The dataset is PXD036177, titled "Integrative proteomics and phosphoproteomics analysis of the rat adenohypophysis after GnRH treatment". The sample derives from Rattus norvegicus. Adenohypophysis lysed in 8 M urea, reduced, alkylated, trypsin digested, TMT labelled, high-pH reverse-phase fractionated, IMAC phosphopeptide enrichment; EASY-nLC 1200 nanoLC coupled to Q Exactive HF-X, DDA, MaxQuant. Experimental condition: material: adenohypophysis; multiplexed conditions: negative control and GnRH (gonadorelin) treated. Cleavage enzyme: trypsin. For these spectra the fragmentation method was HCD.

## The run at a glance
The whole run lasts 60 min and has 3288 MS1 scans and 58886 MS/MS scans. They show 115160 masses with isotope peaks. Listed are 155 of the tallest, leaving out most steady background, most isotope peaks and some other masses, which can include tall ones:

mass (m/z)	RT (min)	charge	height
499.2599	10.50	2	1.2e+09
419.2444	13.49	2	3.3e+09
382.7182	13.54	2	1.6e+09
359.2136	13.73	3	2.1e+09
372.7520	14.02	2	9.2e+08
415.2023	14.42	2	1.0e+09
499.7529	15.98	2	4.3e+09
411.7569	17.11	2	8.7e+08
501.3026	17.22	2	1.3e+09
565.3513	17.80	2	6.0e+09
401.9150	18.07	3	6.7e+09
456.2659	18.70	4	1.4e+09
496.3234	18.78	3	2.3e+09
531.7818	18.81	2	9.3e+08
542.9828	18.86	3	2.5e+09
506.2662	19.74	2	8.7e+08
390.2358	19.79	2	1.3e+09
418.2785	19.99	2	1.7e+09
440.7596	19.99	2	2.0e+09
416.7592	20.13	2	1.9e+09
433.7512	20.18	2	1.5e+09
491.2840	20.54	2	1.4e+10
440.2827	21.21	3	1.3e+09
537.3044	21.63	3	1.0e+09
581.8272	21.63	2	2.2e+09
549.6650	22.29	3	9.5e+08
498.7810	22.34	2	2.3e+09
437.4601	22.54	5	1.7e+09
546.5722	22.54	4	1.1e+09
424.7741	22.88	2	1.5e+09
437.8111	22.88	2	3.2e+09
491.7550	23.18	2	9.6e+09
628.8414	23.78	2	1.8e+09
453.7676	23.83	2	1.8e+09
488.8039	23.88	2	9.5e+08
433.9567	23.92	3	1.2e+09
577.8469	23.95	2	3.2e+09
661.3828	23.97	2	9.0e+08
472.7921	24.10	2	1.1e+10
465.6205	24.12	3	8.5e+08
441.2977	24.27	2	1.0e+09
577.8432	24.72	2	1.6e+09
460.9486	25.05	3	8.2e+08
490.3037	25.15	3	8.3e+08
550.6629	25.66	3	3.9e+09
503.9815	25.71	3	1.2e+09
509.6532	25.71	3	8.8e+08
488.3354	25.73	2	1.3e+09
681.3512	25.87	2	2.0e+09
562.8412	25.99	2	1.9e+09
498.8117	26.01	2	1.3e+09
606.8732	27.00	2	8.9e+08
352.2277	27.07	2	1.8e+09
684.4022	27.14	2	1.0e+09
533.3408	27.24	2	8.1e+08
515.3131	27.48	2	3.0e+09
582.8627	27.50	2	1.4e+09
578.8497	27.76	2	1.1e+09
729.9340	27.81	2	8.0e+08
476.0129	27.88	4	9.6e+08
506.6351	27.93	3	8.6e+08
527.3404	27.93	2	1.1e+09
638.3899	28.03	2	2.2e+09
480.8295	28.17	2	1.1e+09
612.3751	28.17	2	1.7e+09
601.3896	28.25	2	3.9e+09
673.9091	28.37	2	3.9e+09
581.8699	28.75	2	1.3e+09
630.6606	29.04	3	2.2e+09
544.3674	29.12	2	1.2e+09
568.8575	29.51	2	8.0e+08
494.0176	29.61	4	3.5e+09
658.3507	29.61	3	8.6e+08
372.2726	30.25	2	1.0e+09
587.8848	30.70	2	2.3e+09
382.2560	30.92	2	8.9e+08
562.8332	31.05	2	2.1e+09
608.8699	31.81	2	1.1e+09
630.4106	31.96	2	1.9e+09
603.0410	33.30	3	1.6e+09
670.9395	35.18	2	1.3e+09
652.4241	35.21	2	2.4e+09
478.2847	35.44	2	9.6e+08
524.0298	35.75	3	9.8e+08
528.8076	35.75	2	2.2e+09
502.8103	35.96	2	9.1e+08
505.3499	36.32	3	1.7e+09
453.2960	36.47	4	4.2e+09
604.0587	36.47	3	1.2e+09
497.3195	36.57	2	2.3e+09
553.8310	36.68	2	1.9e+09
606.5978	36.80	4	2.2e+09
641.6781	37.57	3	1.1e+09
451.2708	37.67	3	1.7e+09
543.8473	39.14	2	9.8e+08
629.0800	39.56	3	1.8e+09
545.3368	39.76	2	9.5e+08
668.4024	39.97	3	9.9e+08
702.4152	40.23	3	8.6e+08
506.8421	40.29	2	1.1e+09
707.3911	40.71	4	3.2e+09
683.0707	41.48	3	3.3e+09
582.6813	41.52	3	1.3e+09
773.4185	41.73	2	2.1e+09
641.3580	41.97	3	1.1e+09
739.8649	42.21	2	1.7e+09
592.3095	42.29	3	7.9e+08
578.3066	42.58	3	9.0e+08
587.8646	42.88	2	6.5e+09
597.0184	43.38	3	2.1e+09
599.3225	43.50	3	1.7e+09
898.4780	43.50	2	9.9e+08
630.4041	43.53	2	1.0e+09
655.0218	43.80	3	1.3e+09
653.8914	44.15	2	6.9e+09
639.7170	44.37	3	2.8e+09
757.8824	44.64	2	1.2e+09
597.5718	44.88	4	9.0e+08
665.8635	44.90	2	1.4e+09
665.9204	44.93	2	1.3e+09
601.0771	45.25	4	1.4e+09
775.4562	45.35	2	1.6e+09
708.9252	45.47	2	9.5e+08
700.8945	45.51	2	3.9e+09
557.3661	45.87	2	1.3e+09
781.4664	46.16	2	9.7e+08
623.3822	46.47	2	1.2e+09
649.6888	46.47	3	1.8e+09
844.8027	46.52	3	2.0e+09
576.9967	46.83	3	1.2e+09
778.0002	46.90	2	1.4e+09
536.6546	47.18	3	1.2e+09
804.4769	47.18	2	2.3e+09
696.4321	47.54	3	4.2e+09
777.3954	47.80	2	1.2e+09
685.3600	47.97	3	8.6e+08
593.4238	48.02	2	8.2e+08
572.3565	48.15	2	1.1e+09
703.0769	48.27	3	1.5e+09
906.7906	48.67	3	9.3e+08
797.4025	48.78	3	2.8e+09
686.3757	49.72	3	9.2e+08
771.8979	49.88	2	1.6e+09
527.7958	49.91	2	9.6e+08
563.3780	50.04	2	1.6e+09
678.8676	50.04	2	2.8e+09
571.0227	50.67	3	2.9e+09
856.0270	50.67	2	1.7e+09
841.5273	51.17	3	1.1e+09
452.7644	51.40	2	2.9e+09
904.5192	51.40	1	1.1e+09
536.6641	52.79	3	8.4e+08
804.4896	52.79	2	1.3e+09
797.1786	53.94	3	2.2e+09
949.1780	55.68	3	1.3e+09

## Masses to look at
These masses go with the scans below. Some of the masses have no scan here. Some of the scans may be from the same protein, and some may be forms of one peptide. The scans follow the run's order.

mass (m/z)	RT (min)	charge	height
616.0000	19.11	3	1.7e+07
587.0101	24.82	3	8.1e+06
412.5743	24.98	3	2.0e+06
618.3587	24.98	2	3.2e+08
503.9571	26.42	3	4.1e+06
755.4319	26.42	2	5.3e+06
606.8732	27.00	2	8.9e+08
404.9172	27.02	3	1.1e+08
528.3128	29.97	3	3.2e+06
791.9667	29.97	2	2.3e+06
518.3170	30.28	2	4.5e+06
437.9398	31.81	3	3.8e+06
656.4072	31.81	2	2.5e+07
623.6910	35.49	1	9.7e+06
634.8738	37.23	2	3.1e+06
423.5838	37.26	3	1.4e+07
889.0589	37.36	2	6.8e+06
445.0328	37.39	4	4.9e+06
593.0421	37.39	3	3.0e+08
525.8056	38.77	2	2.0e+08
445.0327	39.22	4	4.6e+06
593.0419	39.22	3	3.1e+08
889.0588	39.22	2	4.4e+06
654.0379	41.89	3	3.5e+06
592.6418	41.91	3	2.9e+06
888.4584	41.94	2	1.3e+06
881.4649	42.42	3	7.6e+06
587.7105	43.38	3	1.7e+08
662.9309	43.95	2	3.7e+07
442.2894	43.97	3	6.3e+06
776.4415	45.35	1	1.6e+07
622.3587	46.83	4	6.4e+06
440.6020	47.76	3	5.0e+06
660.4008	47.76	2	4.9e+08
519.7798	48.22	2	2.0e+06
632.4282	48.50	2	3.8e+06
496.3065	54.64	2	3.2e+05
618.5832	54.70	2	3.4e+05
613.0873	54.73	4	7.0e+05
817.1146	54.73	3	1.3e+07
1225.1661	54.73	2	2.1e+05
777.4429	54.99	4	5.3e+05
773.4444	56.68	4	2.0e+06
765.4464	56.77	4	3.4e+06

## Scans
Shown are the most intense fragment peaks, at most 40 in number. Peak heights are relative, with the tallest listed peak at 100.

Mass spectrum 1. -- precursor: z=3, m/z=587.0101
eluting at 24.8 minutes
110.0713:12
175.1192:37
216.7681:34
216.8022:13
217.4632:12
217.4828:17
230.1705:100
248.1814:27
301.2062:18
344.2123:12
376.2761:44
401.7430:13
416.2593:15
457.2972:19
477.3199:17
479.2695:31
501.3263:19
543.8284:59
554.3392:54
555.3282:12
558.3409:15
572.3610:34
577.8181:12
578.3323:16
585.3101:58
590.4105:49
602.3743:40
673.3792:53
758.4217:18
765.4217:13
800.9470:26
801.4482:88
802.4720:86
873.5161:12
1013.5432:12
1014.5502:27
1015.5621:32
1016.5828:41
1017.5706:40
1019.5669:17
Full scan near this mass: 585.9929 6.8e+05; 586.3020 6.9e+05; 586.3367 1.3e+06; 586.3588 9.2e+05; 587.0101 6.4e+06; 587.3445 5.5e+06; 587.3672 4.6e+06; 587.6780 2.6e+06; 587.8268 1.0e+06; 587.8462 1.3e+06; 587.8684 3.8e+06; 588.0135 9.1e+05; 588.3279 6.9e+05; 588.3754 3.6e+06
Fragment matches:
- y1, 376.2761
- y2, 477.3199
- y3, 590.4105
- y5++, 401.7430
- y7++, 543.8284
- b1, 344.2123
- b2, 457.2972
- b4, 673.3792
- b6++, 479.2695
- b8++, 585.3101
- tag ion, 230.1705
Sequence: [TMT6plex]-NLSEQRPDITK[TMT6plex]
How sure: 0.99
Source protein: Tensin 1 (Tns1, A0A8I6A656)

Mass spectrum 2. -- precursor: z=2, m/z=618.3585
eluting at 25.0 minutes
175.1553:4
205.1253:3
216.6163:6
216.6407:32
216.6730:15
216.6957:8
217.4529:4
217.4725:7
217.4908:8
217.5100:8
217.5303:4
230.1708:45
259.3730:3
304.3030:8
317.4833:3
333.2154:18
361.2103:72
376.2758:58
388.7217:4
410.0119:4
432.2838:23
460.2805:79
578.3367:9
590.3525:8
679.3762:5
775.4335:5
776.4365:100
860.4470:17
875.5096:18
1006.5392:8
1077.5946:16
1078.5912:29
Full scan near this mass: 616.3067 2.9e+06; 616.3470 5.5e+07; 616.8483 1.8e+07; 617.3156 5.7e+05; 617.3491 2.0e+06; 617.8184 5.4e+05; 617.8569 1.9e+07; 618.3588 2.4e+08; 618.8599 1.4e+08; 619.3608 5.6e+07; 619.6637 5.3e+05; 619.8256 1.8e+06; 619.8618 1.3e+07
Fragment matches:
- y1, 376.2758
- y3, 578.3367
- y4, 679.3762
- y5, 776.4365
- y5++, 388.7217
- y6, 875.5096
- b1, 361.2103
- b2, 460.2805
- b6, 860.4470
- a1, 333.2154
- a2, 432.2838
- tag ion, 230.1708
Sequence: [TMT6plex]-MVPTSDK[TMT6plex]
How sure: 0.95
Source protein: Elongation factor 2 (Eef2, P05197)

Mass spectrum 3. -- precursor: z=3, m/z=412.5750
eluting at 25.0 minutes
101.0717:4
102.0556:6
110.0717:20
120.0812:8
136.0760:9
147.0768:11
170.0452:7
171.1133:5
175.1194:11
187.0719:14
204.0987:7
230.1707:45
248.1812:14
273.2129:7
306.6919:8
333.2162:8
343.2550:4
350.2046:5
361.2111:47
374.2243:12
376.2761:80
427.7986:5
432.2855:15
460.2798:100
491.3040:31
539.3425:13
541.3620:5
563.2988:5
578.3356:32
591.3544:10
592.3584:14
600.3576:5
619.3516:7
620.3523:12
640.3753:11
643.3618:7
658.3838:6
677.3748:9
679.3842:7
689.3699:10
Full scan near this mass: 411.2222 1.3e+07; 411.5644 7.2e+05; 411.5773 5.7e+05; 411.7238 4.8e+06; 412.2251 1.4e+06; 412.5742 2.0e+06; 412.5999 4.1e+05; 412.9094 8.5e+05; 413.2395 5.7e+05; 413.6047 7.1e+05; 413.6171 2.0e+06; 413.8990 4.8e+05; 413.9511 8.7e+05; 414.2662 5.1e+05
The same neutral mass as scan 2, at another charge and at about the same time. The peaks in common include scan 2's b1, b2, y1, y3 and y4.
Fragment matches:
- y1, 376.2761
- y2, 491.3040
- y3, 578.3356
- y4, 679.3842
- b1, 361.2111
- b2, 460.2798
- b4, 658.3838
- b4-H2O, 640.3753
- a1, 333.2162
- a2, 432.2855
- tag ion, 230.1707
Sequence: [TMT6plex]-MVPTSDK[TMT6plex]
How sure: 0.99
Source protein: Elongation factor 2 (Eef2, P05197)

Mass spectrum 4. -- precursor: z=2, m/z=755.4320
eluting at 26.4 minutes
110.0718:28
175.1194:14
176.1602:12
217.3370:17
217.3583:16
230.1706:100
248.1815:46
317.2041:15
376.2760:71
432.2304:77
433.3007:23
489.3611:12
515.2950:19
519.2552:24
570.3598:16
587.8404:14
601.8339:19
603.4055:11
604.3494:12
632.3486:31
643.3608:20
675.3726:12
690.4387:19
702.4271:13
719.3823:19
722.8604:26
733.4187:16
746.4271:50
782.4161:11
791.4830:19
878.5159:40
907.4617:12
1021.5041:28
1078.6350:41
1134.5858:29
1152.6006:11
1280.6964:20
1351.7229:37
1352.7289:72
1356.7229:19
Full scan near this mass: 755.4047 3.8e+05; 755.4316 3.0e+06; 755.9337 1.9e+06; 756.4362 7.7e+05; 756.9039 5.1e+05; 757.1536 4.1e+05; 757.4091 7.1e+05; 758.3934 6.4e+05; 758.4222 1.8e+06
Fragment matches:
- y1, 376.2760
- y2, 489.3611
- y3, 603.4055
- y4, 690.4387
- y5, 791.4830
- y6, 878.5159
- y8, 1078.6350
- b1, 317.2041
- b2, 432.2304
- b4, 632.3486
- b5, 719.3823
- b7, 907.4617
- b8, 1021.5041
- b9, 1134.5858
- a4, 604.3494
- parent-H2O++, 746.4271
- tag ion, 230.1706
Sequence: [TMT6plex]-SDSISTSNIK[TMT6plex]
How sure: 0.99
Source protein: Nuclear cap-binding protein subunit 3 (Ncbp3, D3ZXL5)

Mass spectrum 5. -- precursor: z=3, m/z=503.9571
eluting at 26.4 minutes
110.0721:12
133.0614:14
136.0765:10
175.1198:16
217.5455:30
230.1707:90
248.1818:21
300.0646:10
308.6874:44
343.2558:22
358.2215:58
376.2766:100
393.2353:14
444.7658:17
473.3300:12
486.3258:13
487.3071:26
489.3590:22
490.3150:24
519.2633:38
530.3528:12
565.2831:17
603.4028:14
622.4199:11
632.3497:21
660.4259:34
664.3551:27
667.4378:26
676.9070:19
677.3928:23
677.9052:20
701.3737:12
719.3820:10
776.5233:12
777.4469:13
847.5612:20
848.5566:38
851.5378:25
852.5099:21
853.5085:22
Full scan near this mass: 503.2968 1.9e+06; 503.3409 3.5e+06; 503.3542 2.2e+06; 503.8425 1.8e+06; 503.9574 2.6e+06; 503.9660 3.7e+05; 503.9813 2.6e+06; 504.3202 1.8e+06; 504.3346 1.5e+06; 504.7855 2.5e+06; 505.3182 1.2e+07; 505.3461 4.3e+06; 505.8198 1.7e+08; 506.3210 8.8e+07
Same neutral mass as scan 4, in a different charge state and at about the same time. Recurring here: scan 4's b4, b5, y1, y2 and y3.
Fragment matches:
- y1, 376.2766
- y2, 489.3590
- y3, 603.4028
- b3, 519.2633
- b4, 632.3497
- b5, 719.3820
- y7-H2O++, 487.3071
- b5-H2O, 701.3737
- tag ion, 230.1707
Sequence: [TMT6plex]-SDSISTSNIK[TMT6plex]
How sure: 0.99
Source protein: Nuclear cap-binding protein subunit 3 (Ncbp3, D3ZXL5)

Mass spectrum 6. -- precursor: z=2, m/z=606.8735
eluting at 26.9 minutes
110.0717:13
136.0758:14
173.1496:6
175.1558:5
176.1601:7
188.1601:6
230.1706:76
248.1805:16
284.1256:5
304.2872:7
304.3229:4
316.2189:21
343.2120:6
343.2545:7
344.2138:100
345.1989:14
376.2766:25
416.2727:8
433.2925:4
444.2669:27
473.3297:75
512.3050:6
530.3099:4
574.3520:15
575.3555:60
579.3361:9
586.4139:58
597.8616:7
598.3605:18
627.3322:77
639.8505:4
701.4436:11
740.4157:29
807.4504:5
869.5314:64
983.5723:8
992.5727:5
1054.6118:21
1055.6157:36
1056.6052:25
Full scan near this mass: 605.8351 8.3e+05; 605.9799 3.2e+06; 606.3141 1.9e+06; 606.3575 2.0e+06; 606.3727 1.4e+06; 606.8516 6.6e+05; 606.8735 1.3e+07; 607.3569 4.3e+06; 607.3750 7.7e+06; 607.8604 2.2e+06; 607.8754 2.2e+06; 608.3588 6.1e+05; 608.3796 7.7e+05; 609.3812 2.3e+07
Fragment matches:
- y1, 376.2766
- y2, 473.3297
- y3, 586.4139
- y4, 701.4436
- y6, 869.5314
- b1, 344.2138
- b3, 512.3050
- b4, 627.3322
- b5, 740.4157
- a1, 316.2189
- parent-H2O++, 597.8616
- parent-NH3++, 598.3605
- int PAD, 284.1256
- tag ion, 230.1706
Sequence: [TMT6plex]-NPADLPK[TMT6plex]
How sure: 0.99
Source protein: Elongation factor 2 (Eef2, P05197)

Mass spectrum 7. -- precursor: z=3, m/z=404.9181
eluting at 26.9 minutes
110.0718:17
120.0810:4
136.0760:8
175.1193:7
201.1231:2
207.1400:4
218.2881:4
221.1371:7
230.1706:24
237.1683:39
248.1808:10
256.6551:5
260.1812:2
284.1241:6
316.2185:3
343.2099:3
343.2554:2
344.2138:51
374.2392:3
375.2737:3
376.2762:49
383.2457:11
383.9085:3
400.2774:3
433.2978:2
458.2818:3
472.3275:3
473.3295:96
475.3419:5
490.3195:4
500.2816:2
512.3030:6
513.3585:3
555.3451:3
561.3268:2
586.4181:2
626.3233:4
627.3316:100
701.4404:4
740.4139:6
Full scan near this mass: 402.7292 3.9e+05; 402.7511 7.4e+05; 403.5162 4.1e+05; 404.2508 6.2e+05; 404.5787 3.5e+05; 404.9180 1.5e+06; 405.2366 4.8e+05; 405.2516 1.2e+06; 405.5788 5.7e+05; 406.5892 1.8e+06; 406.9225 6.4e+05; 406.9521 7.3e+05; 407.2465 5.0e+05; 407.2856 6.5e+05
The same neutral mass as scan 6, in a different charge state and at about the same time. Shared peaks include scan 6's b1, b3, b4, b5, y1, y2, y3 and y4.
Fragment matches:
- y1, 376.2762
- y2, 473.3295
- y2++, 237.1683
- y3, 586.4181
- y4, 701.4404
- b1, 344.2138
- b3, 512.3030
- b4, 627.3316
- b5, 740.4139
- a1, 316.2185
- int PAD, 284.1241
- tag ion, 230.1706
Sequence: [TMT6plex]-NPADLPK[TMT6plex]
How sure: 0.99
Source protein: Elongation factor 2 (Eef2, P05197)

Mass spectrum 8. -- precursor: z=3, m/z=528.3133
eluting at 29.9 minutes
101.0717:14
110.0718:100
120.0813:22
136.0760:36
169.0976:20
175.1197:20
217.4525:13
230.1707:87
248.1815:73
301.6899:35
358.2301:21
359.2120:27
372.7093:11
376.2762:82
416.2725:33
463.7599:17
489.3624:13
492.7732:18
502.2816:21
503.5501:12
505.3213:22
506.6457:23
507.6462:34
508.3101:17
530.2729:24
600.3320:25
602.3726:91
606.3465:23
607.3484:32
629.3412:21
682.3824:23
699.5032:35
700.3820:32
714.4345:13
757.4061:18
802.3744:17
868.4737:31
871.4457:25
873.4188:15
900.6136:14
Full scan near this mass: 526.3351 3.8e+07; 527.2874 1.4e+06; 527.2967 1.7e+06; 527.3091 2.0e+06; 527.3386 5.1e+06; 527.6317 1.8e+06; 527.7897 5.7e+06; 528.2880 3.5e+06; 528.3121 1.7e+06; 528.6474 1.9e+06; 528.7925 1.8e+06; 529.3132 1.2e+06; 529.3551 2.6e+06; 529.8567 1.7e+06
Fragment matches:
- y1, 376.2762
- y2, 505.3213
- y3, 602.3726
- y3++, 301.6899
- b1, 358.2301
- b3, 502.2816
- b5, 700.3820
- b7, 868.4737
- imm. Q, 101.0717
- tag ion, 230.1707
Sequence: [TMT6plex]-QGSPTPALPEK[TMT6plex]
How sure: 0.99
Source protein: Tensin 1 (Tns1, A0A8I6A656)

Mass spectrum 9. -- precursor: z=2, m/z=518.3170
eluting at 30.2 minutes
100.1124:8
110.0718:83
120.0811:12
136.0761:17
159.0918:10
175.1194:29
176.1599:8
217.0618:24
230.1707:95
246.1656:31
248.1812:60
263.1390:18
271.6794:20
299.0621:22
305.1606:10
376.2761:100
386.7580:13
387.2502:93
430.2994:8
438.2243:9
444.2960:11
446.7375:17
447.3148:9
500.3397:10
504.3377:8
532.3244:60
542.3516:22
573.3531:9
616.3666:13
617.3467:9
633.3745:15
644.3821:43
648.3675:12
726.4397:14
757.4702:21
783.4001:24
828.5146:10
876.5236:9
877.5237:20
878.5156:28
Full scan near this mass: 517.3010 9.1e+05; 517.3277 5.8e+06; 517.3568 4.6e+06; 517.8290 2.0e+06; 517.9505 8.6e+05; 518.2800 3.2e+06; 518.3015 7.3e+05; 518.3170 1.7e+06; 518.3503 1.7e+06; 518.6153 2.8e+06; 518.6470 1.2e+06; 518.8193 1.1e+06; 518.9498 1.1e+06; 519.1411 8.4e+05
Fragment matches: nothing assigned
Sequence: no confident match

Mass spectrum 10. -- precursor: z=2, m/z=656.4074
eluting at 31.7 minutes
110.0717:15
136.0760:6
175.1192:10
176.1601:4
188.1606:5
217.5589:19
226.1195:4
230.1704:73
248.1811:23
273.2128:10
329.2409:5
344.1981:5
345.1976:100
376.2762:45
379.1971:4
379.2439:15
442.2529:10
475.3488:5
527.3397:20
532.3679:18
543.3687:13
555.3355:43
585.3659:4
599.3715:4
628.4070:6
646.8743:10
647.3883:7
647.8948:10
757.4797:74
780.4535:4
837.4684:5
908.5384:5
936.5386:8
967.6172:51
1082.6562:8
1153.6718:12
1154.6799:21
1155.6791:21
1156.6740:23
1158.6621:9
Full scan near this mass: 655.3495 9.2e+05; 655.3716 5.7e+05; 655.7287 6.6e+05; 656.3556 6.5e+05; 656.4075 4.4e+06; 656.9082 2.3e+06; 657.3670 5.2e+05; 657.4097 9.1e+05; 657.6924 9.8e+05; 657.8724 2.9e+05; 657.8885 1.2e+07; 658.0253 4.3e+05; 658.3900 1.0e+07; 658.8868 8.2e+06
Fragment matches:
- y1, 376.2762
- y2, 475.3488
- y3, 532.3679
- y5, 757.4797
- y5++, 379.2439
- y7, 967.6172
- b1, 345.1976
- b2, 442.2529
- b3, 555.3355
- b5, 780.4535
- b6, 837.4684
- b7, 936.5386
- a3, 527.3397
- a7, 908.5384
- parent-NH3++, 647.8948
- int PQ, 226.1195
- tag ion, 230.1704
Sequence: [TMT6plex]-DPLPQGVK[TMT6plex]
How sure: 0.99
Source protein: Paralemmin-1 (Palm, Q920Q0)

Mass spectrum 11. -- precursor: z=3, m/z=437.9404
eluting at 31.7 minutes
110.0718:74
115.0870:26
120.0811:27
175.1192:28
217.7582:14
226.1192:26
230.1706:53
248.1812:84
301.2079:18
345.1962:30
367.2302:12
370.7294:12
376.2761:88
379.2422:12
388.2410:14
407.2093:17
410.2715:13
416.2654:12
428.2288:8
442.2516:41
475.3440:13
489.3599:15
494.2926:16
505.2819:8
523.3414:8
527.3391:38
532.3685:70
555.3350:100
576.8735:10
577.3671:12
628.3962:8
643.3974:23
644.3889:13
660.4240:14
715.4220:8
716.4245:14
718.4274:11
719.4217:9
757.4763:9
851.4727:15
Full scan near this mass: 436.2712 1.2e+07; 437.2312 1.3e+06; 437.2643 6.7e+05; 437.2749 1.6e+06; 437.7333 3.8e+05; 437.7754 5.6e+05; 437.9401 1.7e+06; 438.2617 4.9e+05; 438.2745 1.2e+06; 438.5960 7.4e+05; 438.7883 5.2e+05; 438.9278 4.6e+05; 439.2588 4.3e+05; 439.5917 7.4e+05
The same neutral mass as scan 10, in a different charge state and at about the same time. Shared peaks include that scan's b1, b2, b3, y1, y2, y3, y5 and y5++.
Fragment matches:
- y1, 376.2761
- y2, 475.3440
- y3, 532.3685
- y4, 660.4240
- y5, 757.4763
- y5++, 379.2422
- b1, 345.1962
- b2, 442.2516
- b3, 555.3350
- y4-NH3, 643.3974
- y5-NH3++, 370.7294
- a3, 527.3391
- int PQ, 226.1192
- tag ion, 230.1706
Sequence: [TMT6plex]-DPLPQGVK[TMT6plex]
How sure: 0.99
Source protein: Paralemmin-1 (Palm, Q920Q0)

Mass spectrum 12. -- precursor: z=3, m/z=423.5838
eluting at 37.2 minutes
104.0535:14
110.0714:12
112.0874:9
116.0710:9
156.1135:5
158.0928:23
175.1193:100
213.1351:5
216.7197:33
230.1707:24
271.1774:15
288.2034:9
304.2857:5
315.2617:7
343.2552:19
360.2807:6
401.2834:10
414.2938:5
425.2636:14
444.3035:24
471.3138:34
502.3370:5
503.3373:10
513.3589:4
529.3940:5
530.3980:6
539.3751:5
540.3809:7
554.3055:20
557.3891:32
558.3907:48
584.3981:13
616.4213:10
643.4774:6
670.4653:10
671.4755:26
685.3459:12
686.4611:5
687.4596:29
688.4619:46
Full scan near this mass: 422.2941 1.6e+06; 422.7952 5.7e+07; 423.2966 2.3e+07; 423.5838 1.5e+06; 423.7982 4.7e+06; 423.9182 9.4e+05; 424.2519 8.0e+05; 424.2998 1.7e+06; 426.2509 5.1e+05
Fragment matches:
- y1, 175.1193
- y2, 288.2034
- y3, 425.2636
- y3++, 213.1351
- y4, 554.3055
- y5, 685.3459
- b1, 343.2552
- b2, 471.3138
- b3, 584.3981
- y1-NH3, 158.0928
- y2-NH3, 271.1774
- a1, 315.2617
- imm. M, 104.0535
- imm. H, 110.0714
- imm. R-NH3, 112.0874
- tag ion, 230.1707
Sequence: [TMT6plex]-LQIMEHLR
How sure: 0.99
Source protein: Ceramide-1-phosphate transfer protein (Cptp, Q5XIS2)

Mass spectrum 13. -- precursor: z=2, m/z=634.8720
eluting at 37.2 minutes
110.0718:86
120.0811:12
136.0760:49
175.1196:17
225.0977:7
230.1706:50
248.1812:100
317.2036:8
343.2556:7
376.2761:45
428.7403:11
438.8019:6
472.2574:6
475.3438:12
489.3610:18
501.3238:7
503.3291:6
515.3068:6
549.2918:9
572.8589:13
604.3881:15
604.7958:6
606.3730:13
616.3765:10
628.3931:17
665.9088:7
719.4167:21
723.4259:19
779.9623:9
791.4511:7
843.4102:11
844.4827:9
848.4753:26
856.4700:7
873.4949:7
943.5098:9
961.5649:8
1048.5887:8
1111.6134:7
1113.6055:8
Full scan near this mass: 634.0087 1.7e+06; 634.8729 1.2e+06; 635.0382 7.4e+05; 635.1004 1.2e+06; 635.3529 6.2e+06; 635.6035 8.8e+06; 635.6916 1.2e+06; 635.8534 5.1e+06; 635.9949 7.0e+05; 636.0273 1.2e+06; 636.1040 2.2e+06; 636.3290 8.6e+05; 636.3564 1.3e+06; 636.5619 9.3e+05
Fragment matches:
- y1, 175.1196
- b1, 343.2556
- b5, 844.4827
- imm. H, 110.0718
- tag ion, 230.1706
Sequence: [TMT6plex]-LQIMEHLR
How sure: 0.65
Source protein: Ceramide-1-phosphate transfer protein (Cptp, Q5XIS2), if the peptide is right

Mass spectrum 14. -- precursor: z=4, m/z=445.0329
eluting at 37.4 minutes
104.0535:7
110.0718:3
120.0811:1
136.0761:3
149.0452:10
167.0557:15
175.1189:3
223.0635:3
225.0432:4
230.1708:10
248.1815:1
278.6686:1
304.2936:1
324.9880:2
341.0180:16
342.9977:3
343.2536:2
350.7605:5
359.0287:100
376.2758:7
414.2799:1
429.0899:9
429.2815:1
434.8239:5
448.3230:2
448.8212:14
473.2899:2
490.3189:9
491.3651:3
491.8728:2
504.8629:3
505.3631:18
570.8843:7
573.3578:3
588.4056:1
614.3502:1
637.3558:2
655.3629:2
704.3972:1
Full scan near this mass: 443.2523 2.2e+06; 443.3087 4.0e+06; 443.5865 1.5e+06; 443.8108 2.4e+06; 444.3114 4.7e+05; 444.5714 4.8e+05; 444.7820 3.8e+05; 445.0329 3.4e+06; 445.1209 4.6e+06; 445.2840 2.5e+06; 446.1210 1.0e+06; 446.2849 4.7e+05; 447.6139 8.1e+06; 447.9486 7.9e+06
Fragment matches:
- y1, 376.2758
- y2, 490.3189
- y3, 637.3558
- b1, 343.2536
- b2++, 350.7605
- b4++, 448.8212
- b5++, 505.3631
- b6++, 570.8843
- y2-NH3, 473.2899
- y3-CH4SO, 573.3578
- y4-CH4SO, 704.3972
- imm. M, 104.0535
- tag ion, 230.1708
Sequence: [TMT6plex]-IK[TMT6plex]PVLMM[Oxidation]NK[TMT6plex]
How sure: 0.98
Source protein: Elongation factor 2 (Eef2, P05197)

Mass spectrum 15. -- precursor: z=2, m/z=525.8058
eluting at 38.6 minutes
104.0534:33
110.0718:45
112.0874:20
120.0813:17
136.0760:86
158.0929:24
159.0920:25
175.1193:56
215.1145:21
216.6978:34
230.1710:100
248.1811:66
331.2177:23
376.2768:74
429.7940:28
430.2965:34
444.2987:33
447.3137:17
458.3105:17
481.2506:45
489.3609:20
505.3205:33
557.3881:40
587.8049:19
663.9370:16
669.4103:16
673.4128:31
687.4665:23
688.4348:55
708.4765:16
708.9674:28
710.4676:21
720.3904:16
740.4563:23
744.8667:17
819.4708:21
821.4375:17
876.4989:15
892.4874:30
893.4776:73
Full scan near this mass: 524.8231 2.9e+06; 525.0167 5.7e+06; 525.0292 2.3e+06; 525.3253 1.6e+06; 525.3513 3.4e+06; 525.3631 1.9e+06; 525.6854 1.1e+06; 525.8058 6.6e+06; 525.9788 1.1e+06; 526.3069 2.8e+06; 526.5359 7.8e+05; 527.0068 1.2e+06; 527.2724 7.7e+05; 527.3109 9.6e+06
Fragment matches:
- y1, 175.1193
- y6, 720.3904
- b1, 331.2177
- b2, 444.2987
- b3, 557.3881
- b4, 688.4348
- b5, 819.4708
- b6, 876.4989
- y1-NH3, 158.0929
- y2-NH3, 215.1145
- imm. M, 104.0534
- imm. R-NH3, 112.0874
- tag ion, 230.1710
Sequence: [TMT6plex]-TILMMGR
How sure: 0.99
Source protein: Elongation factor 2 (Eef2, P05197)

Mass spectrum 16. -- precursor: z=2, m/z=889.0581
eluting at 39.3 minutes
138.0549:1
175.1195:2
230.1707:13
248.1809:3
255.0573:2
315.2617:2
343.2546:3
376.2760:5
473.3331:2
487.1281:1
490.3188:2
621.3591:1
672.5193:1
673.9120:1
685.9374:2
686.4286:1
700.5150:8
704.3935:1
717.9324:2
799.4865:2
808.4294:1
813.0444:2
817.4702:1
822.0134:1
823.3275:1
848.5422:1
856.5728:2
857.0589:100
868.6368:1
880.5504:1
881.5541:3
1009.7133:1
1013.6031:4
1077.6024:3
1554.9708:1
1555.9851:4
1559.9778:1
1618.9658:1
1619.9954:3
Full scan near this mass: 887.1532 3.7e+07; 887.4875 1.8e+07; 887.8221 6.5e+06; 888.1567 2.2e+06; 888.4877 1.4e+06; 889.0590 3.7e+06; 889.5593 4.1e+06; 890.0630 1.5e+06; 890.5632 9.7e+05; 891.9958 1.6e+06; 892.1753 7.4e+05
The same neutral mass as scan 14, at another charge, but 2 min later. A modification may sit on another residue here, which would move the fragments between the two sites. Shared peaks include that scan's b1, y1 and y2.
Fragment matches:
- y1, 376.2760
- y2, 490.3188
- y3, 621.3591
- y7, 1077.6024
- y8++, 717.9324
- b1, 343.2546
- b2, 700.5150
- b5, 1009.7133
- y4-CH4SO, 704.3935
- y7-CH4SO, 1013.6031
- y8-CH4SO++, 685.9374
- a1, 315.2617
- a2, 672.5193
- parent-CH4SO++, 857.0589
- parent-NH3++, 880.5504
- tag ion, 230.1707
Sequence: [TMT6plex]-IK[TMT6plex]PVLM[Oxidation]MNK[TMT6plex]
How sure: 0.90
Source protein: Elongation factor 2 (Eef2, P05197)

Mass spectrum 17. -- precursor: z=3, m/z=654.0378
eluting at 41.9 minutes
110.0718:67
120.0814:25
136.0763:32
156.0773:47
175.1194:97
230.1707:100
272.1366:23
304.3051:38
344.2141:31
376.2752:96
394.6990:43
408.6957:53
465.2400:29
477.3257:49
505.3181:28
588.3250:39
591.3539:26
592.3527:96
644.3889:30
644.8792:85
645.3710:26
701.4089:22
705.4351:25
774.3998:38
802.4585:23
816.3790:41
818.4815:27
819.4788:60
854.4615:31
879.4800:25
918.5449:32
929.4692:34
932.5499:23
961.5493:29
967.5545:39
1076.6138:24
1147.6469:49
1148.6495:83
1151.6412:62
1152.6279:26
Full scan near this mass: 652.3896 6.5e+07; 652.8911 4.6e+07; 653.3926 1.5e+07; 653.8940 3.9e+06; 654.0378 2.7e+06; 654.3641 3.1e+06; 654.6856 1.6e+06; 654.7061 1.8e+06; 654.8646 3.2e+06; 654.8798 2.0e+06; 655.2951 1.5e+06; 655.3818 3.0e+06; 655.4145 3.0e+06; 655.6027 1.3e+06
Fragment matches:
- y1, 376.2752
- y2, 505.3181
- y3, 592.3527
- y4, 705.4351
- y5, 819.4788
- b5, 816.3790
- b5++, 408.6957
- b6, 929.4692
- b6++, 465.2400
- y4-H2O++, 344.2141
- y5-NH3, 802.4585
- imm. H, 110.0718
- imm. Y, 136.0763
- tag ion, 230.1707
Sequence: [TMT6plex]-HGDNYLVLNLSEK[TMT6plex]
How sure: 0.99
Source protein: a variant or close relative of Tensin 1 (Tns1, A0A8I6A656)

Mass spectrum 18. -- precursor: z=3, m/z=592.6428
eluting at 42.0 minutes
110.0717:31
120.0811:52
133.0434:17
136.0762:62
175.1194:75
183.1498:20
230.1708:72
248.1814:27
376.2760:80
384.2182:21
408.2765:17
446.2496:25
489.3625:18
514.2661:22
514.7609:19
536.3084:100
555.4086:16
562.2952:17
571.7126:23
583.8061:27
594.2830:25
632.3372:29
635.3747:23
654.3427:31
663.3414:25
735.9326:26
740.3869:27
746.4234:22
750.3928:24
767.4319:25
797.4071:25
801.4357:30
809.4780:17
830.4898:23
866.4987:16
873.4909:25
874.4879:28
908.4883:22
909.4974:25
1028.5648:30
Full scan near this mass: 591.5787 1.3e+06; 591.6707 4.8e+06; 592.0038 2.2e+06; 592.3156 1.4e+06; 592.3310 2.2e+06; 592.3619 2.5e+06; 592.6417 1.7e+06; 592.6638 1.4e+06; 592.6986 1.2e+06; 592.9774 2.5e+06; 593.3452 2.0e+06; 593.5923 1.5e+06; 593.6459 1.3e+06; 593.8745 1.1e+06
Fragment matches:
- y1, 376.2760
- y2, 536.3084
- y3, 635.3747
- y4, 750.3928
- b2, 446.2496
- b4, 740.3869
- b5, 797.4071
- imm. F, 120.0811
- imm. C(cam), 133.0434
- tag ion, 230.1708
Sequence: [TMT6plex]-TN[Deamidated]FFGTQDVC[Carbamidomethyl]K[TMT6plex]
How sure: 0.98
Source protein: Carbonyl reductase [NADPH] 1 (Cbr1, P47727)

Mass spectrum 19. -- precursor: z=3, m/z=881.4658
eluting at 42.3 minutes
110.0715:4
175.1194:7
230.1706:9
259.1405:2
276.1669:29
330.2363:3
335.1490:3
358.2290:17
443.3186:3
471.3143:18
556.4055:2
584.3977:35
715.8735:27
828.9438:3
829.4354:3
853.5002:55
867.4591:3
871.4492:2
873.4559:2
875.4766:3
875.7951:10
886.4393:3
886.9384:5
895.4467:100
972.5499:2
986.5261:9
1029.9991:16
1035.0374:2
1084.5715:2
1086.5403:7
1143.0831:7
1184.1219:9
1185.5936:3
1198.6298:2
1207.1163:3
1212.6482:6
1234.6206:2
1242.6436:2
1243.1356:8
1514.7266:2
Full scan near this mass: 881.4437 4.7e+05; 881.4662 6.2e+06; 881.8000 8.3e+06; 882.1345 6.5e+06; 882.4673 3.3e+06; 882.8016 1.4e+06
Fragment matches:
- y1, 175.1194
- y2, 276.1669
- y9, 986.5261
- y13++, 715.8735
- y16++, 895.4467
- y19++, 1029.9991
- y20++, 1086.5403
- y21++, 1143.0831
- b1, 358.2290
- b2, 471.3143
- b3, 584.3977
- b6, 853.5002
- b9, 1212.6482
- b20++, 1184.1219
- y2-NH3, 259.1405
- y16-H2O++, 886.4393
- y16-NH3++, 886.9384
- a1, 330.2363
- a2, 443.3186
- a3, 556.4055
- parent-NH3+++, 875.7951
- tag ion, 230.1706
Sequence: [TMT6plex]-QILPGDPFDNSSRPSQVVAETR
How sure: 0.90
Source protein: Elongation factor 2 (Eef2, P05197)

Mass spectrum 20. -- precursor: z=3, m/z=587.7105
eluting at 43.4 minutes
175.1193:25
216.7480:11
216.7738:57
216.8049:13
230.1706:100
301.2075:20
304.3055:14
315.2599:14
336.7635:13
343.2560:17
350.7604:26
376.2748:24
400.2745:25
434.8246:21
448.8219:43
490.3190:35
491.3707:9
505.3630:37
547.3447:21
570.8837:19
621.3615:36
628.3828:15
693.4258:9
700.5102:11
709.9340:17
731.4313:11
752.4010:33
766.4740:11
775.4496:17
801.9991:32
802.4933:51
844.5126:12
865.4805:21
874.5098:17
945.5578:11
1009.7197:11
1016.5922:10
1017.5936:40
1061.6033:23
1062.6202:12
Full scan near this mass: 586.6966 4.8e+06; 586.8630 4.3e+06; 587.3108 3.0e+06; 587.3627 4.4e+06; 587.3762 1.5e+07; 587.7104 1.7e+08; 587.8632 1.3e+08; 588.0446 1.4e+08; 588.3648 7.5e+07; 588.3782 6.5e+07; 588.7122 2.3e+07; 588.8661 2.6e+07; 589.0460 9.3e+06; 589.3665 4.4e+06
Compared with scan 16, this peptide measures about 15.99 Da lighter. The peaks in common include scan 16's b1, b2, b5, y1, y2 and y3. Shifted by that mass, divided by the ion's charge: scan 16's y7 to 1061.6033, y8++ to 709.9340.
Fragment matches:
- y1, 376.2748
- y2, 490.3190
- y3, 621.3615
- y4, 752.4010
- y5, 865.4805
- y7, 1061.6033
- y8++, 709.9340
- b1, 343.2560
- b2, 700.5102
- b2++, 350.7604
- b4++, 448.8219
- b5, 1009.7197
- b5++, 505.3630
- b6++, 570.8837
- b8++, 693.4258
- a1, 315.2599
- tag ion, 230.1706
Sequence: [TMT6plex]-IK[TMT6plex]PVLMMNK[TMT6plex]
How sure: 0.99
Source protein: Elongation factor 2 (Eef2, P05197)

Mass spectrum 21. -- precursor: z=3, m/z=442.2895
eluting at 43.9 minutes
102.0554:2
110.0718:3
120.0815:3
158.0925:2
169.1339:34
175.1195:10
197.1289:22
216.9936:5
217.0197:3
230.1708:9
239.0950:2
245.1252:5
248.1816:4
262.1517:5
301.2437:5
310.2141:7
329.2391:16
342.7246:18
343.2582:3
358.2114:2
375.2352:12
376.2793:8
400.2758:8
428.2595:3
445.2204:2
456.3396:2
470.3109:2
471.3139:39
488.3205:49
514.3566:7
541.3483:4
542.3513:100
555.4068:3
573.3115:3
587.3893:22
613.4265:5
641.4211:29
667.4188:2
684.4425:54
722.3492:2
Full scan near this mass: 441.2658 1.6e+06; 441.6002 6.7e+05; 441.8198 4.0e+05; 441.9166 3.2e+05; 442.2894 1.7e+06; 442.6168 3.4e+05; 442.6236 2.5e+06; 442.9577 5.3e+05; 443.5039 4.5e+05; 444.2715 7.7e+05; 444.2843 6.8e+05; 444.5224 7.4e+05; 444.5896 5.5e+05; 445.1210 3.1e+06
Fragment matches:
- y1, 175.1195
- y2, 262.1517
- y3, 375.2352
- y4, 488.3205
- y5, 587.3893
- y6, 684.4425
- y6++, 342.7246
- b1, 329.2391
- b2, 400.2758
- b3, 471.3139
- b4, 542.3513
- b5, 641.4211
- y1-NH3, 158.0925
- y2-NH3, 245.1252
- y3-NH3, 358.2114
- y4-H2O, 470.3109
- y6-NH3, 667.4188
- a1, 301.2437
- a4, 514.3566
- a5, 613.4265
- int VP-CO, 169.1339
- int VP, 197.1289
- int PVI, 310.2141
- tag ion, 230.1708
Sequence: [TMT6plex]-VAAAVPVIISR
How sure: 0.99
Source protein: Dr1-associated corepressor (Drap1, A0JPP1)

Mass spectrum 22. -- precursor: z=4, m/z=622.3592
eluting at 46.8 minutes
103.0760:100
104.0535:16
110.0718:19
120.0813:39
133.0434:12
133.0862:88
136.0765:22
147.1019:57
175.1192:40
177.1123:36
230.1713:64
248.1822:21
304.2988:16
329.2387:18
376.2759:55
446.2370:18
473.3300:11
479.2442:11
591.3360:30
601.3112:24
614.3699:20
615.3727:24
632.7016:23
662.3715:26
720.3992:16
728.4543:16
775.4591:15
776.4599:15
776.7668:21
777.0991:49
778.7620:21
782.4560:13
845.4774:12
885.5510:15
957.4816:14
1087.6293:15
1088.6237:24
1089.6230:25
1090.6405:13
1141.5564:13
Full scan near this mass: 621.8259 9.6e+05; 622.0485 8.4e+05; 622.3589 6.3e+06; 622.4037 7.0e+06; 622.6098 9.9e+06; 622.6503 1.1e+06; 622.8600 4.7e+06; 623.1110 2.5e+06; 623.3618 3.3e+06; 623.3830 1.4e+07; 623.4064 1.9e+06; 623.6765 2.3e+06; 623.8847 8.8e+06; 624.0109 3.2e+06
Fragment matches:
- y1, 376.2759
- y12+++, 632.7016
- b1, 329.2387
- b3, 591.3360
- b4, 662.3715
- b5, 775.4591
- y9-NH3++, 782.4560
- imm. M, 104.0535
- imm. F, 120.0813
- tag ion, 230.1713
- b5 isotope, 776.4599
Sequence: [TMT6plex]-VFDAIMNFRK[TMT6plex]EETAK[TMT6plex]
How sure: 0.90
Source protein: Elongation factor 2 (Eef2, P05197)

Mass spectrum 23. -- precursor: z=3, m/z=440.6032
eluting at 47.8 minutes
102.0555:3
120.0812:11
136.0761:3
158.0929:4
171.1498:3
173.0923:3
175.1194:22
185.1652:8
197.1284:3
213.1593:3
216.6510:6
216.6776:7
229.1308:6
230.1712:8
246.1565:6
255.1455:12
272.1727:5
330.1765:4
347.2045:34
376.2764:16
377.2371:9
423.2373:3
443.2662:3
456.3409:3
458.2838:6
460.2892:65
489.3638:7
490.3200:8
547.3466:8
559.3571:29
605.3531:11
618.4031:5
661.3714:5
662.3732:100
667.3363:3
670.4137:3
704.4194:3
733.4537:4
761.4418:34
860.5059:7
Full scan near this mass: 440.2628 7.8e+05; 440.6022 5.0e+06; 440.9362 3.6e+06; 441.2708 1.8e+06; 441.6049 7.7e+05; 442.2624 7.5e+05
Fragment matches:
- y1, 175.1194
- y2, 246.1565
- y3, 347.2045
- y4, 460.2892
- y5, 559.3571
- b1, 377.2371
- b2, 490.3200
- b3, 547.3466
- b4, 662.3732
- b5, 761.4418
- b6, 860.5059
- y1-NH3, 158.0929
- y2-NH3, 229.1308
- y3-NH3, 330.1765
- y4-NH3, 443.2662
- int TA, 173.0923
- int VL-CO, 185.1652
- int VL, 213.1593
- imm. F, 120.0812
- tag ion, 230.1712
Sequence: [TMT6plex]-FLGDVVLTAR
How sure: 0.99
Source protein: Carbonyl reductase [NADPH] 1 (Cbr1, P47727)

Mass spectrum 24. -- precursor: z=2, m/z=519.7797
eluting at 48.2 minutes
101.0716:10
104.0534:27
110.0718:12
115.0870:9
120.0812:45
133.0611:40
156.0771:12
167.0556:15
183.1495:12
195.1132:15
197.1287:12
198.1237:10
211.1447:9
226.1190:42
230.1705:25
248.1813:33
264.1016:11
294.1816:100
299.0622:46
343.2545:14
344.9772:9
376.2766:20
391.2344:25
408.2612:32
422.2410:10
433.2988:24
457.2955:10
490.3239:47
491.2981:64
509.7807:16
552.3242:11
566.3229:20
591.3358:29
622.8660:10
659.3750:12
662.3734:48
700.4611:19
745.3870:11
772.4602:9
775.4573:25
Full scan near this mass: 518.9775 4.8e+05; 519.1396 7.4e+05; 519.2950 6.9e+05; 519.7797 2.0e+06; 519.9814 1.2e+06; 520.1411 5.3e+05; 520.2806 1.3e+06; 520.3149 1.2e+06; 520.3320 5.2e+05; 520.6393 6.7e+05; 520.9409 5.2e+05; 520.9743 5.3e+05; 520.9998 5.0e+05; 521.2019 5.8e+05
Compared with scan 22, the neutral mass is about 1447.86 Da lighter. The peaks in common include scan 22's b3, b4 and b5.
Fragment matches:
- y1, 133.0611
- y2, 264.1016
- b3, 591.3358
- b4, 662.3734
- b5, 775.4573
- imm. M, 104.0534
- imm. F, 120.0812
- tag ion, 230.1705
Sequence: [TMT6plex]-VFDAIMN
How sure: 0.90
Source protein: Elongation factor 2 (Eef2, P05197)

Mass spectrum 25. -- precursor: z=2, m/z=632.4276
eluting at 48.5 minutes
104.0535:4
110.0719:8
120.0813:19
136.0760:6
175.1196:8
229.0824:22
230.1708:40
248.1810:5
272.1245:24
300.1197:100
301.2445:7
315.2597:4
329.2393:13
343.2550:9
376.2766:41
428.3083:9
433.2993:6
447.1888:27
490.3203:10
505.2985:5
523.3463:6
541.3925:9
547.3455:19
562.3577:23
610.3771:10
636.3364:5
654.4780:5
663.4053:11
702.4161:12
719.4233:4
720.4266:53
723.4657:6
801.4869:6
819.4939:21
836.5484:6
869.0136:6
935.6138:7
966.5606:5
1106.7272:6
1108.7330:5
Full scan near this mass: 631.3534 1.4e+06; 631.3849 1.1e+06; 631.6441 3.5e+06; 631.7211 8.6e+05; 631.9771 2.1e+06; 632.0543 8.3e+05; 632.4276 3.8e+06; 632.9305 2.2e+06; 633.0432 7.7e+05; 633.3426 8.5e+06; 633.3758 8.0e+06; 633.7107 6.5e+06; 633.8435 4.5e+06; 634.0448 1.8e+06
Fragment matches:
- y1, 376.2766
- y2, 523.3463
- y3, 610.3771
- y4, 723.4657
- y5, 836.5484
- y6, 935.6138
- b1, 329.2393
- b2, 428.3083
- b3, 541.3925
- b4, 654.4780
- a1, 301.2445
- imm. F, 120.0813
- tag ion, 230.1708
Sequence: [TMT6plex]-VVLISFK[TMT6plex]
How sure: 0.99
Source protein: Ceramide-1-phosphate transfer protein (Cptp, Q5XIS2)

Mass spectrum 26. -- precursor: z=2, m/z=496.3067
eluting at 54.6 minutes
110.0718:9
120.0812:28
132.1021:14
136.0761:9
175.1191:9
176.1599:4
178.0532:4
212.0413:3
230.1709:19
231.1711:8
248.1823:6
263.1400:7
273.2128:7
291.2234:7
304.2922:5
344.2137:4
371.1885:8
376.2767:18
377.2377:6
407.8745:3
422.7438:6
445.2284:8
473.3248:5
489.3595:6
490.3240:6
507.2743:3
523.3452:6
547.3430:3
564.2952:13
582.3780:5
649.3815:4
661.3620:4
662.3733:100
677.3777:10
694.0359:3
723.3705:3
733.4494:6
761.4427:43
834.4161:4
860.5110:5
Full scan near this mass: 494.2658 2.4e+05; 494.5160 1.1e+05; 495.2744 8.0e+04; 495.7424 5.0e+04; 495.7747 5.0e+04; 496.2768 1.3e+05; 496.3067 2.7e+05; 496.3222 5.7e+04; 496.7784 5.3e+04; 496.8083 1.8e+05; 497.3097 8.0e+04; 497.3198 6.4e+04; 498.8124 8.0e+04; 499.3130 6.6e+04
Against scan 23, this peptide measures about 328.19 Da lighter. The peaks in common include that scan's b1, b2, b3, b4, b5 and b6. Shifted by that mass: that scan's y4 to 132.1021 (y1 here), y5 to 231.1711 (y2 here).
Fragment matches:
- y1, 132.1021
- y2, 231.1711
- b1, 377.2377
- b2, 490.3240
- b3, 547.3430
- b4, 662.3733
- b5, 761.4427
- b6, 860.5110
- a5, 733.4494
- imm. F, 120.0812
- tag ion, 230.1709
Sequence: [TMT6plex]-FLGDVVL
How sure: 0.99
Source protein: Carbonyl reductase [NADPH] 1 (Cbr1, P47727)

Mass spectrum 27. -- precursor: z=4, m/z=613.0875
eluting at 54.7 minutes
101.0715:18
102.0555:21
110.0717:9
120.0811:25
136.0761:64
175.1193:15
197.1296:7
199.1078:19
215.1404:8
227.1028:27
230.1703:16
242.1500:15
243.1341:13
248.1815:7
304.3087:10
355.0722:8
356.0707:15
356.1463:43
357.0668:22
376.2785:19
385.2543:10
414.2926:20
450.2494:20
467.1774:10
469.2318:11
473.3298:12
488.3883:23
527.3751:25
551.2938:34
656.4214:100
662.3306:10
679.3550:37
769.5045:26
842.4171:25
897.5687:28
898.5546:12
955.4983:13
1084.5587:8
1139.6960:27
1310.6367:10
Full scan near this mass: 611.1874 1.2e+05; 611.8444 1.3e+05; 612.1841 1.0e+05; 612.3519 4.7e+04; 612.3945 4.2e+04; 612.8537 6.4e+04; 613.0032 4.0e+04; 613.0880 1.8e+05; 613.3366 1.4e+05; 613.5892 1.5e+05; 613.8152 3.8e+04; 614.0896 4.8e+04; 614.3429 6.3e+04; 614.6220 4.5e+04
Fragment matches:
- y1, 175.1193
- y3, 450.2494
- y4, 551.2938
- y5, 679.3550
- y6, 842.4171
- y7, 955.4983
- y8, 1084.5587
- y10, 1310.6367
- b2, 414.2926
- b3, 527.3751
- b4, 656.4214
- b5, 769.5045
- b6, 897.5687
- b8, 1139.6960
- y5-NH3, 662.3306
- int EP-CO, 199.1078
- int LE-CO, 215.1404
- int EP, 227.1028
- int LQ, 242.1500
- int LE, 243.1341
- int EPE, 356.1463
- int LEPE, 469.2318
- imm. Q, 101.0715
- imm. E, 102.0555
- imm. F, 120.0811
- imm. Y, 136.0761
- tag ion, 230.1703
Sequence: [TMT6plex]-ALLELQLEPEELYQTFQR
How sure: 0.99
Source protein: Elongation factor 2 (Eef2, P05197)

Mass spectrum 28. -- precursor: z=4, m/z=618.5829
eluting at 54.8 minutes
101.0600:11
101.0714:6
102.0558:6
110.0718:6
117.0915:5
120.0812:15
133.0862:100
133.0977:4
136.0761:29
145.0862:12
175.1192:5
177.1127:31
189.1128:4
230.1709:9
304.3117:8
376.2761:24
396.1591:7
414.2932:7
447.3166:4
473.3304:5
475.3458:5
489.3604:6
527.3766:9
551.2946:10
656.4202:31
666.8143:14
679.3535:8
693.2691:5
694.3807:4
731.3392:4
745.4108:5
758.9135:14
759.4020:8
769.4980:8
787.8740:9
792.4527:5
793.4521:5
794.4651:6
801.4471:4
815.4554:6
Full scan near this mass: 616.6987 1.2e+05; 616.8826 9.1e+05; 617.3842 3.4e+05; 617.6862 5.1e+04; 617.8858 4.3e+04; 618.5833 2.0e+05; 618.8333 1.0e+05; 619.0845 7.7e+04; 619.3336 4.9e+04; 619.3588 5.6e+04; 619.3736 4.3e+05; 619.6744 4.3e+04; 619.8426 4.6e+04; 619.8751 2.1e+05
Against scan 27, this peptide measures about 21.98 Da heavier. Shared peaks include scan 27's b2, b3, b4, b5, y1, y4 and y5.
Fragment matches:
- y1, 175.1192
- y4, 551.2946
- y5, 679.3535
- y10++, 666.8143
- y11++, 731.3392
- y12++, 787.8740
- b2, 414.2932
- b3, 527.3766
- b4, 656.4202
- b5, 769.4980
- imm. Q, 101.0714
- imm. E, 102.0558
- imm. F, 120.0812
- imm. Y, 136.0761
- tag ion, 230.1709
Sequence: [TMT6plex]-ALLELQLEPEELYQTFQR and a sodium ion in place of a proton (+21.982 Da), position not fixed by the fragments
How sure: 0.90
Source protein: Elongation factor 2 (Eef2, P05197)

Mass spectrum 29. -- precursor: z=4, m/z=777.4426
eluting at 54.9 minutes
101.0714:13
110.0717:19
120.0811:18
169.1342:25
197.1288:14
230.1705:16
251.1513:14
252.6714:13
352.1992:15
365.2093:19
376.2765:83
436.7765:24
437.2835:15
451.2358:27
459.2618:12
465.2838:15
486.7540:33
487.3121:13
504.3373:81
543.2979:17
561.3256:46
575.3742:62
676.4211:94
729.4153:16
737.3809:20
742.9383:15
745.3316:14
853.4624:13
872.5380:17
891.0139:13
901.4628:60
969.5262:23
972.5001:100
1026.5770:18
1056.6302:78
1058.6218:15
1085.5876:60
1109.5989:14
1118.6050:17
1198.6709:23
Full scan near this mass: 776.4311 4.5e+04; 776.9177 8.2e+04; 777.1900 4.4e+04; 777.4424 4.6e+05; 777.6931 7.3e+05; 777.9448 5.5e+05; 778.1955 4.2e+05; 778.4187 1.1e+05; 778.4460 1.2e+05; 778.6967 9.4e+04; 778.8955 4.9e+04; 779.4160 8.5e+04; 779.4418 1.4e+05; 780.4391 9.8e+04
Fragment matches:
- y1, 376.2765
- y2, 504.3373
- y2++, 252.6714
- y3, 575.3742
- y4, 676.4211
- y6, 872.5380
- y6++, 436.7765
- y8, 1056.6302
- y14++, 891.0139
- b2, 561.3256
- b4, 729.4153
- b6, 901.4628
- b7, 972.5001
- b8, 1085.5876
- b9, 1198.6709
- b15++, 969.5262
- y2-NH3, 487.3121
- b18-NH3++, 1109.5989
- int PV-CO, 169.1342
- int PV, 197.1288
- int IH, 251.1513
- int TIH, 352.1992
- int ITIH, 465.2838
- imm. Q, 101.0714
- imm. H, 110.0717
- tag ion, 230.1705
Sequence: [TMT6plex]-W[Dioxidation]LPAGDALLQM[Oxidation]ITIHLPSPVTAQK[TMT6plex]
How sure: 0.90
Source protein: Elongation factor 2 (Eef2, P05197)

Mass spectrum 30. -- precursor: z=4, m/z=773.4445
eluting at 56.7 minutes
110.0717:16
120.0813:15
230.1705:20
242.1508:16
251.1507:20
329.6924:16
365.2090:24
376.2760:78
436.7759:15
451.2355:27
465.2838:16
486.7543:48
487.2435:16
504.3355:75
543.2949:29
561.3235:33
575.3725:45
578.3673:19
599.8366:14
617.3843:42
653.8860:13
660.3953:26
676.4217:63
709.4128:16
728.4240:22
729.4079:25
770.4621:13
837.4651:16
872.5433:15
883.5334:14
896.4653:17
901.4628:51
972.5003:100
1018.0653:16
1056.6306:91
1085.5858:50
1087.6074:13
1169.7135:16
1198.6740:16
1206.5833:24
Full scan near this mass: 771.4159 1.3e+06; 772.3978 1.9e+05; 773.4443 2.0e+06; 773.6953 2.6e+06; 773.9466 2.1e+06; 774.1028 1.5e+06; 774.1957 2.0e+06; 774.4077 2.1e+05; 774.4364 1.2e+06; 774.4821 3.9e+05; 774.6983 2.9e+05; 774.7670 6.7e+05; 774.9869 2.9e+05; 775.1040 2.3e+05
Relative to scan 29, the neutral mass is about 15.99 Da lighter. The peaks in common include that scan's b9, y1, y2, y3, y4, y6, y6++ and y8.
Fragment matches:
- y1, 376.2760
- y2, 504.3355
- y3, 575.3725
- y4, 676.4217
- y6, 872.5433
- y6++, 436.7759
- y8, 1056.6306
- y9, 1169.7135
- y10++, 653.8860
- b2, 561.3235
- b4, 729.4079
- b6, 901.4628
- b7, 972.5003
- b8, 1085.5858
- b9, 1198.6740
- b16++, 1018.0653
- int LQ, 242.1508
- int IH, 251.1507
- int ITIH, 465.2838
- imm. H, 110.0717
- tag ion, 230.1705
Sequence: [TMT6plex]-W[Dioxidation]LPAGDALLQMITIHLPSPVTAQK[TMT6plex]
How sure: 0.90
Source protein: Elongation factor 2 (Eef2, P05197)

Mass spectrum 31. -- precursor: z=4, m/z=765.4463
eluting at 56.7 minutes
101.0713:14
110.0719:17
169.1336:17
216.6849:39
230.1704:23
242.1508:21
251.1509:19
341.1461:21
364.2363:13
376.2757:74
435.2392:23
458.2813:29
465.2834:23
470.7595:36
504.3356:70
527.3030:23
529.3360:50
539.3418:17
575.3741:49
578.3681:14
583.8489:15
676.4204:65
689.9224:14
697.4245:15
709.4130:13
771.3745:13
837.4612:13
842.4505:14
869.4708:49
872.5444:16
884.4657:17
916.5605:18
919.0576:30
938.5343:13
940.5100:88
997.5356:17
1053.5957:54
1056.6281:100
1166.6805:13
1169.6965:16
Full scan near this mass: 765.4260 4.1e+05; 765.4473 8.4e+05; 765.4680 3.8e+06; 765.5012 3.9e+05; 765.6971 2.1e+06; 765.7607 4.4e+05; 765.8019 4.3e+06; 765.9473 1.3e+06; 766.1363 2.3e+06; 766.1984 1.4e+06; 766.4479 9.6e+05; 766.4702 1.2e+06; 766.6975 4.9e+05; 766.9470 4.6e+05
Against scan 30, this peptide measures about 31.99 Da lighter. Shared peaks include that scan's y1, y2, y3, y4, y6 and y8. Shifted by that mass: scan 30's b2 to 529.3360, b4 to 697.4245, b6 to 869.4708, b7 to 940.5100, b8 to 1053.5957.
Fragment matches:
- y1, 376.2757
- y2, 504.3356
- y3, 575.3741
- y4, 676.4204
- y6, 872.5444
- y8, 1056.6281
- b2, 529.3360
- b4, 697.4245
- b6, 869.4708
- b7, 940.5100
- b8, 1053.5957
- b9, 1166.6805
- y15-NH3++, 938.5343
- int LQ, 242.1508
- int IH, 251.1509
- int PAGD, 341.1461
- int IHL, 364.2363
- int HLPS, 435.2392
- int ITIH, 465.2834
- imm. Q, 101.0713
- imm. H, 110.0719
- tag ion, 230.1704
Sequence: [TMT6plex]-WLPAGDALLQMITIHLPSPVTAQK[TMT6plex]
How sure: 0.99
Source protein: Elongation factor 2 (Eef2, P05197)

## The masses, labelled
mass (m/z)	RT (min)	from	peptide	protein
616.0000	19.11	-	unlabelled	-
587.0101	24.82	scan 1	[TMT6plex]-NLSEQRPDITK[TMT6plex]	Tns1
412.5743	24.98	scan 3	[TMT6plex]-MVPTSDK[TMT6plex]	Eef2
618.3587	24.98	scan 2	[TMT6plex]-MVPTSDK[TMT6plex]	Eef2
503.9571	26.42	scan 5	[TMT6plex]-SDSISTSNIK[TMT6plex]	Ncbp3
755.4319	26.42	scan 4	[TMT6plex]-SDSISTSNIK[TMT6plex]	Ncbp3
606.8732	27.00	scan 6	[TMT6plex]-NPADLPK[TMT6plex]	Eef2
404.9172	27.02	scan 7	[TMT6plex]-NPADLPK[TMT6plex]	Eef2
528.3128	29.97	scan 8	[TMT6plex]-QGSPTPALPEK[TMT6plex]	Tns1
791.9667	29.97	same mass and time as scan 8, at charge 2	[TMT6plex]-QGSPTPALPEK[TMT6plex]	Tns1
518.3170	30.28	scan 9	unlabelled	-
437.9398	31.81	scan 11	[TMT6plex]-DPLPQGVK[TMT6plex]	Palm
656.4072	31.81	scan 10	[TMT6plex]-DPLPQGVK[TMT6plex]	Palm
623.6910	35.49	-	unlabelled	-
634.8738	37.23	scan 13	[TMT6plex]-LQIMEHLR (uncertain)	Cptp, if the peptide is right
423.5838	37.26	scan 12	[TMT6plex]-LQIMEHLR	Cptp
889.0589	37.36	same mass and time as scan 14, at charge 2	[TMT6plex]-IK[TMT6plex]PVLMM[Oxidation]NK[TMT6plex]	Eef2
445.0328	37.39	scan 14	[TMT6plex]-IK[TMT6plex]PVLMM[Oxidation]NK[TMT6plex]	Eef2
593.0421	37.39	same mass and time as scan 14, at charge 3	[TMT6plex]-IK[TMT6plex]PVLMM[Oxidation]NK[TMT6plex]	Eef2
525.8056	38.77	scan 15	[TMT6plex]-TILMMGR	Eef2
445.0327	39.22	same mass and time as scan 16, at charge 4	[TMT6plex]-IK[TMT6plex]PVLM[Oxidation]MNK[TMT6plex]	Eef2
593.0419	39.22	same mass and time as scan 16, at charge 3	[TMT6plex]-IK[TMT6plex]PVLM[Oxidation]MNK[TMT6plex]	Eef2
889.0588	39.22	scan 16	[TMT6plex]-IK[TMT6plex]PVLM[Oxidation]MNK[TMT6plex]	Eef2
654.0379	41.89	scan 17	[TMT6plex]-HGDNYLVLNLSEK[TMT6plex]	a variant or close relative of Tns1
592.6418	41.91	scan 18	[TMT6plex]-TN[Deamidated]FFGTQDVC[Carbamidomethyl]K[TMT6plex]	Cbr1
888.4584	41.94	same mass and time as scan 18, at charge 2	[TMT6plex]-TN[Deamidated]FFGTQDVC[Carbamidomethyl]K[TMT6plex]	Cbr1
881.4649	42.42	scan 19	[TMT6plex]-QILPGDPFDNSSRPSQVVAETR	Eef2
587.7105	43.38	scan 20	[TMT6plex]-IK[TMT6plex]PVLMMNK[TMT6plex]	Eef2
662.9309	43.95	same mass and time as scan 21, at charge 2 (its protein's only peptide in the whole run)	[TMT6plex]-VAAAVPVIISR	Drap1 (rests on one peptide)
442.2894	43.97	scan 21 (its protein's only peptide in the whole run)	[TMT6plex]-VAAAVPVIISR	Drap1 (rests on one peptide)
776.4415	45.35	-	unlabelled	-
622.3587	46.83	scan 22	[TMT6plex]-VFDAIMNFRK[TMT6plex]EETAK[TMT6plex]	Eef2
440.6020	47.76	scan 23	[TMT6plex]-FLGDVVLTAR	Cbr1
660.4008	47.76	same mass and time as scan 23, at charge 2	[TMT6plex]-FLGDVVLTAR	Cbr1
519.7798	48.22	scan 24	[TMT6plex]-VFDAIMN	Eef2
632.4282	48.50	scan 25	[TMT6plex]-VVLISFK[TMT6plex]	Cptp
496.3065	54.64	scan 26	[TMT6plex]-FLGDVVL	Cbr1
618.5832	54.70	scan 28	[TMT6plex]-ALLELQLEPEELYQTFQR with a sodium ion in place of a proton (+21.982 Da) (unlocalised)	Eef2
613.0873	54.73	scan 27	[TMT6plex]-ALLELQLEPEELYQTFQR	Eef2
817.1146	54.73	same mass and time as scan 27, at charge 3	[TMT6plex]-ALLELQLEPEELYQTFQR	Eef2
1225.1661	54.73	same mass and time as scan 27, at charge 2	[TMT6plex]-ALLELQLEPEELYQTFQR	Eef2
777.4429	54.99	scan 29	[TMT6plex]-W[Dioxidation]LPAGDALLQM[Oxidation]ITIHLPSPVTAQK[TMT6plex]	Eef2
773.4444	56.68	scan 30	[TMT6plex]-W[Dioxidation]LPAGDALLQMITIHLPSPVTAQK[TMT6plex]	Eef2
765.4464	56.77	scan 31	[TMT6plex]-WLPAGDALLQMITIHLPSPVTAQK[TMT6plex]	Eef2

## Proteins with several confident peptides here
- Scans 1, 8 and 17: 3 peptides of Tensin 1 (Tns1, A0A8I6A656) or of its close relatives.
- Scans 2, 3, 6, 7, 14, 15, 16, 19, 20, 22, 24, 27, 28, 29, 30 and 31: 9 peptides of Elongation factor 2 (Eef2, P05197). These scans cover residues 151-159, 163-180, 300-314, 343-366, 401-407, 450-456, 513-519 and 818-839 of its 858 residues.
- Scans 12 and 25: 2 peptides of Ceramide-1-phosphate transfer protein (Cptp, Q5XIS2). These scans cover residues 12-18 and 61-68 of its 216 residues. Scan 13 may belong here too.
- Scans 18, 23 and 26: 3 peptides of Carbonyl reductase [NADPH] 1 (Cbr1, P47727). These scans cover residues 29-38 and 113-123 of its 277 residues.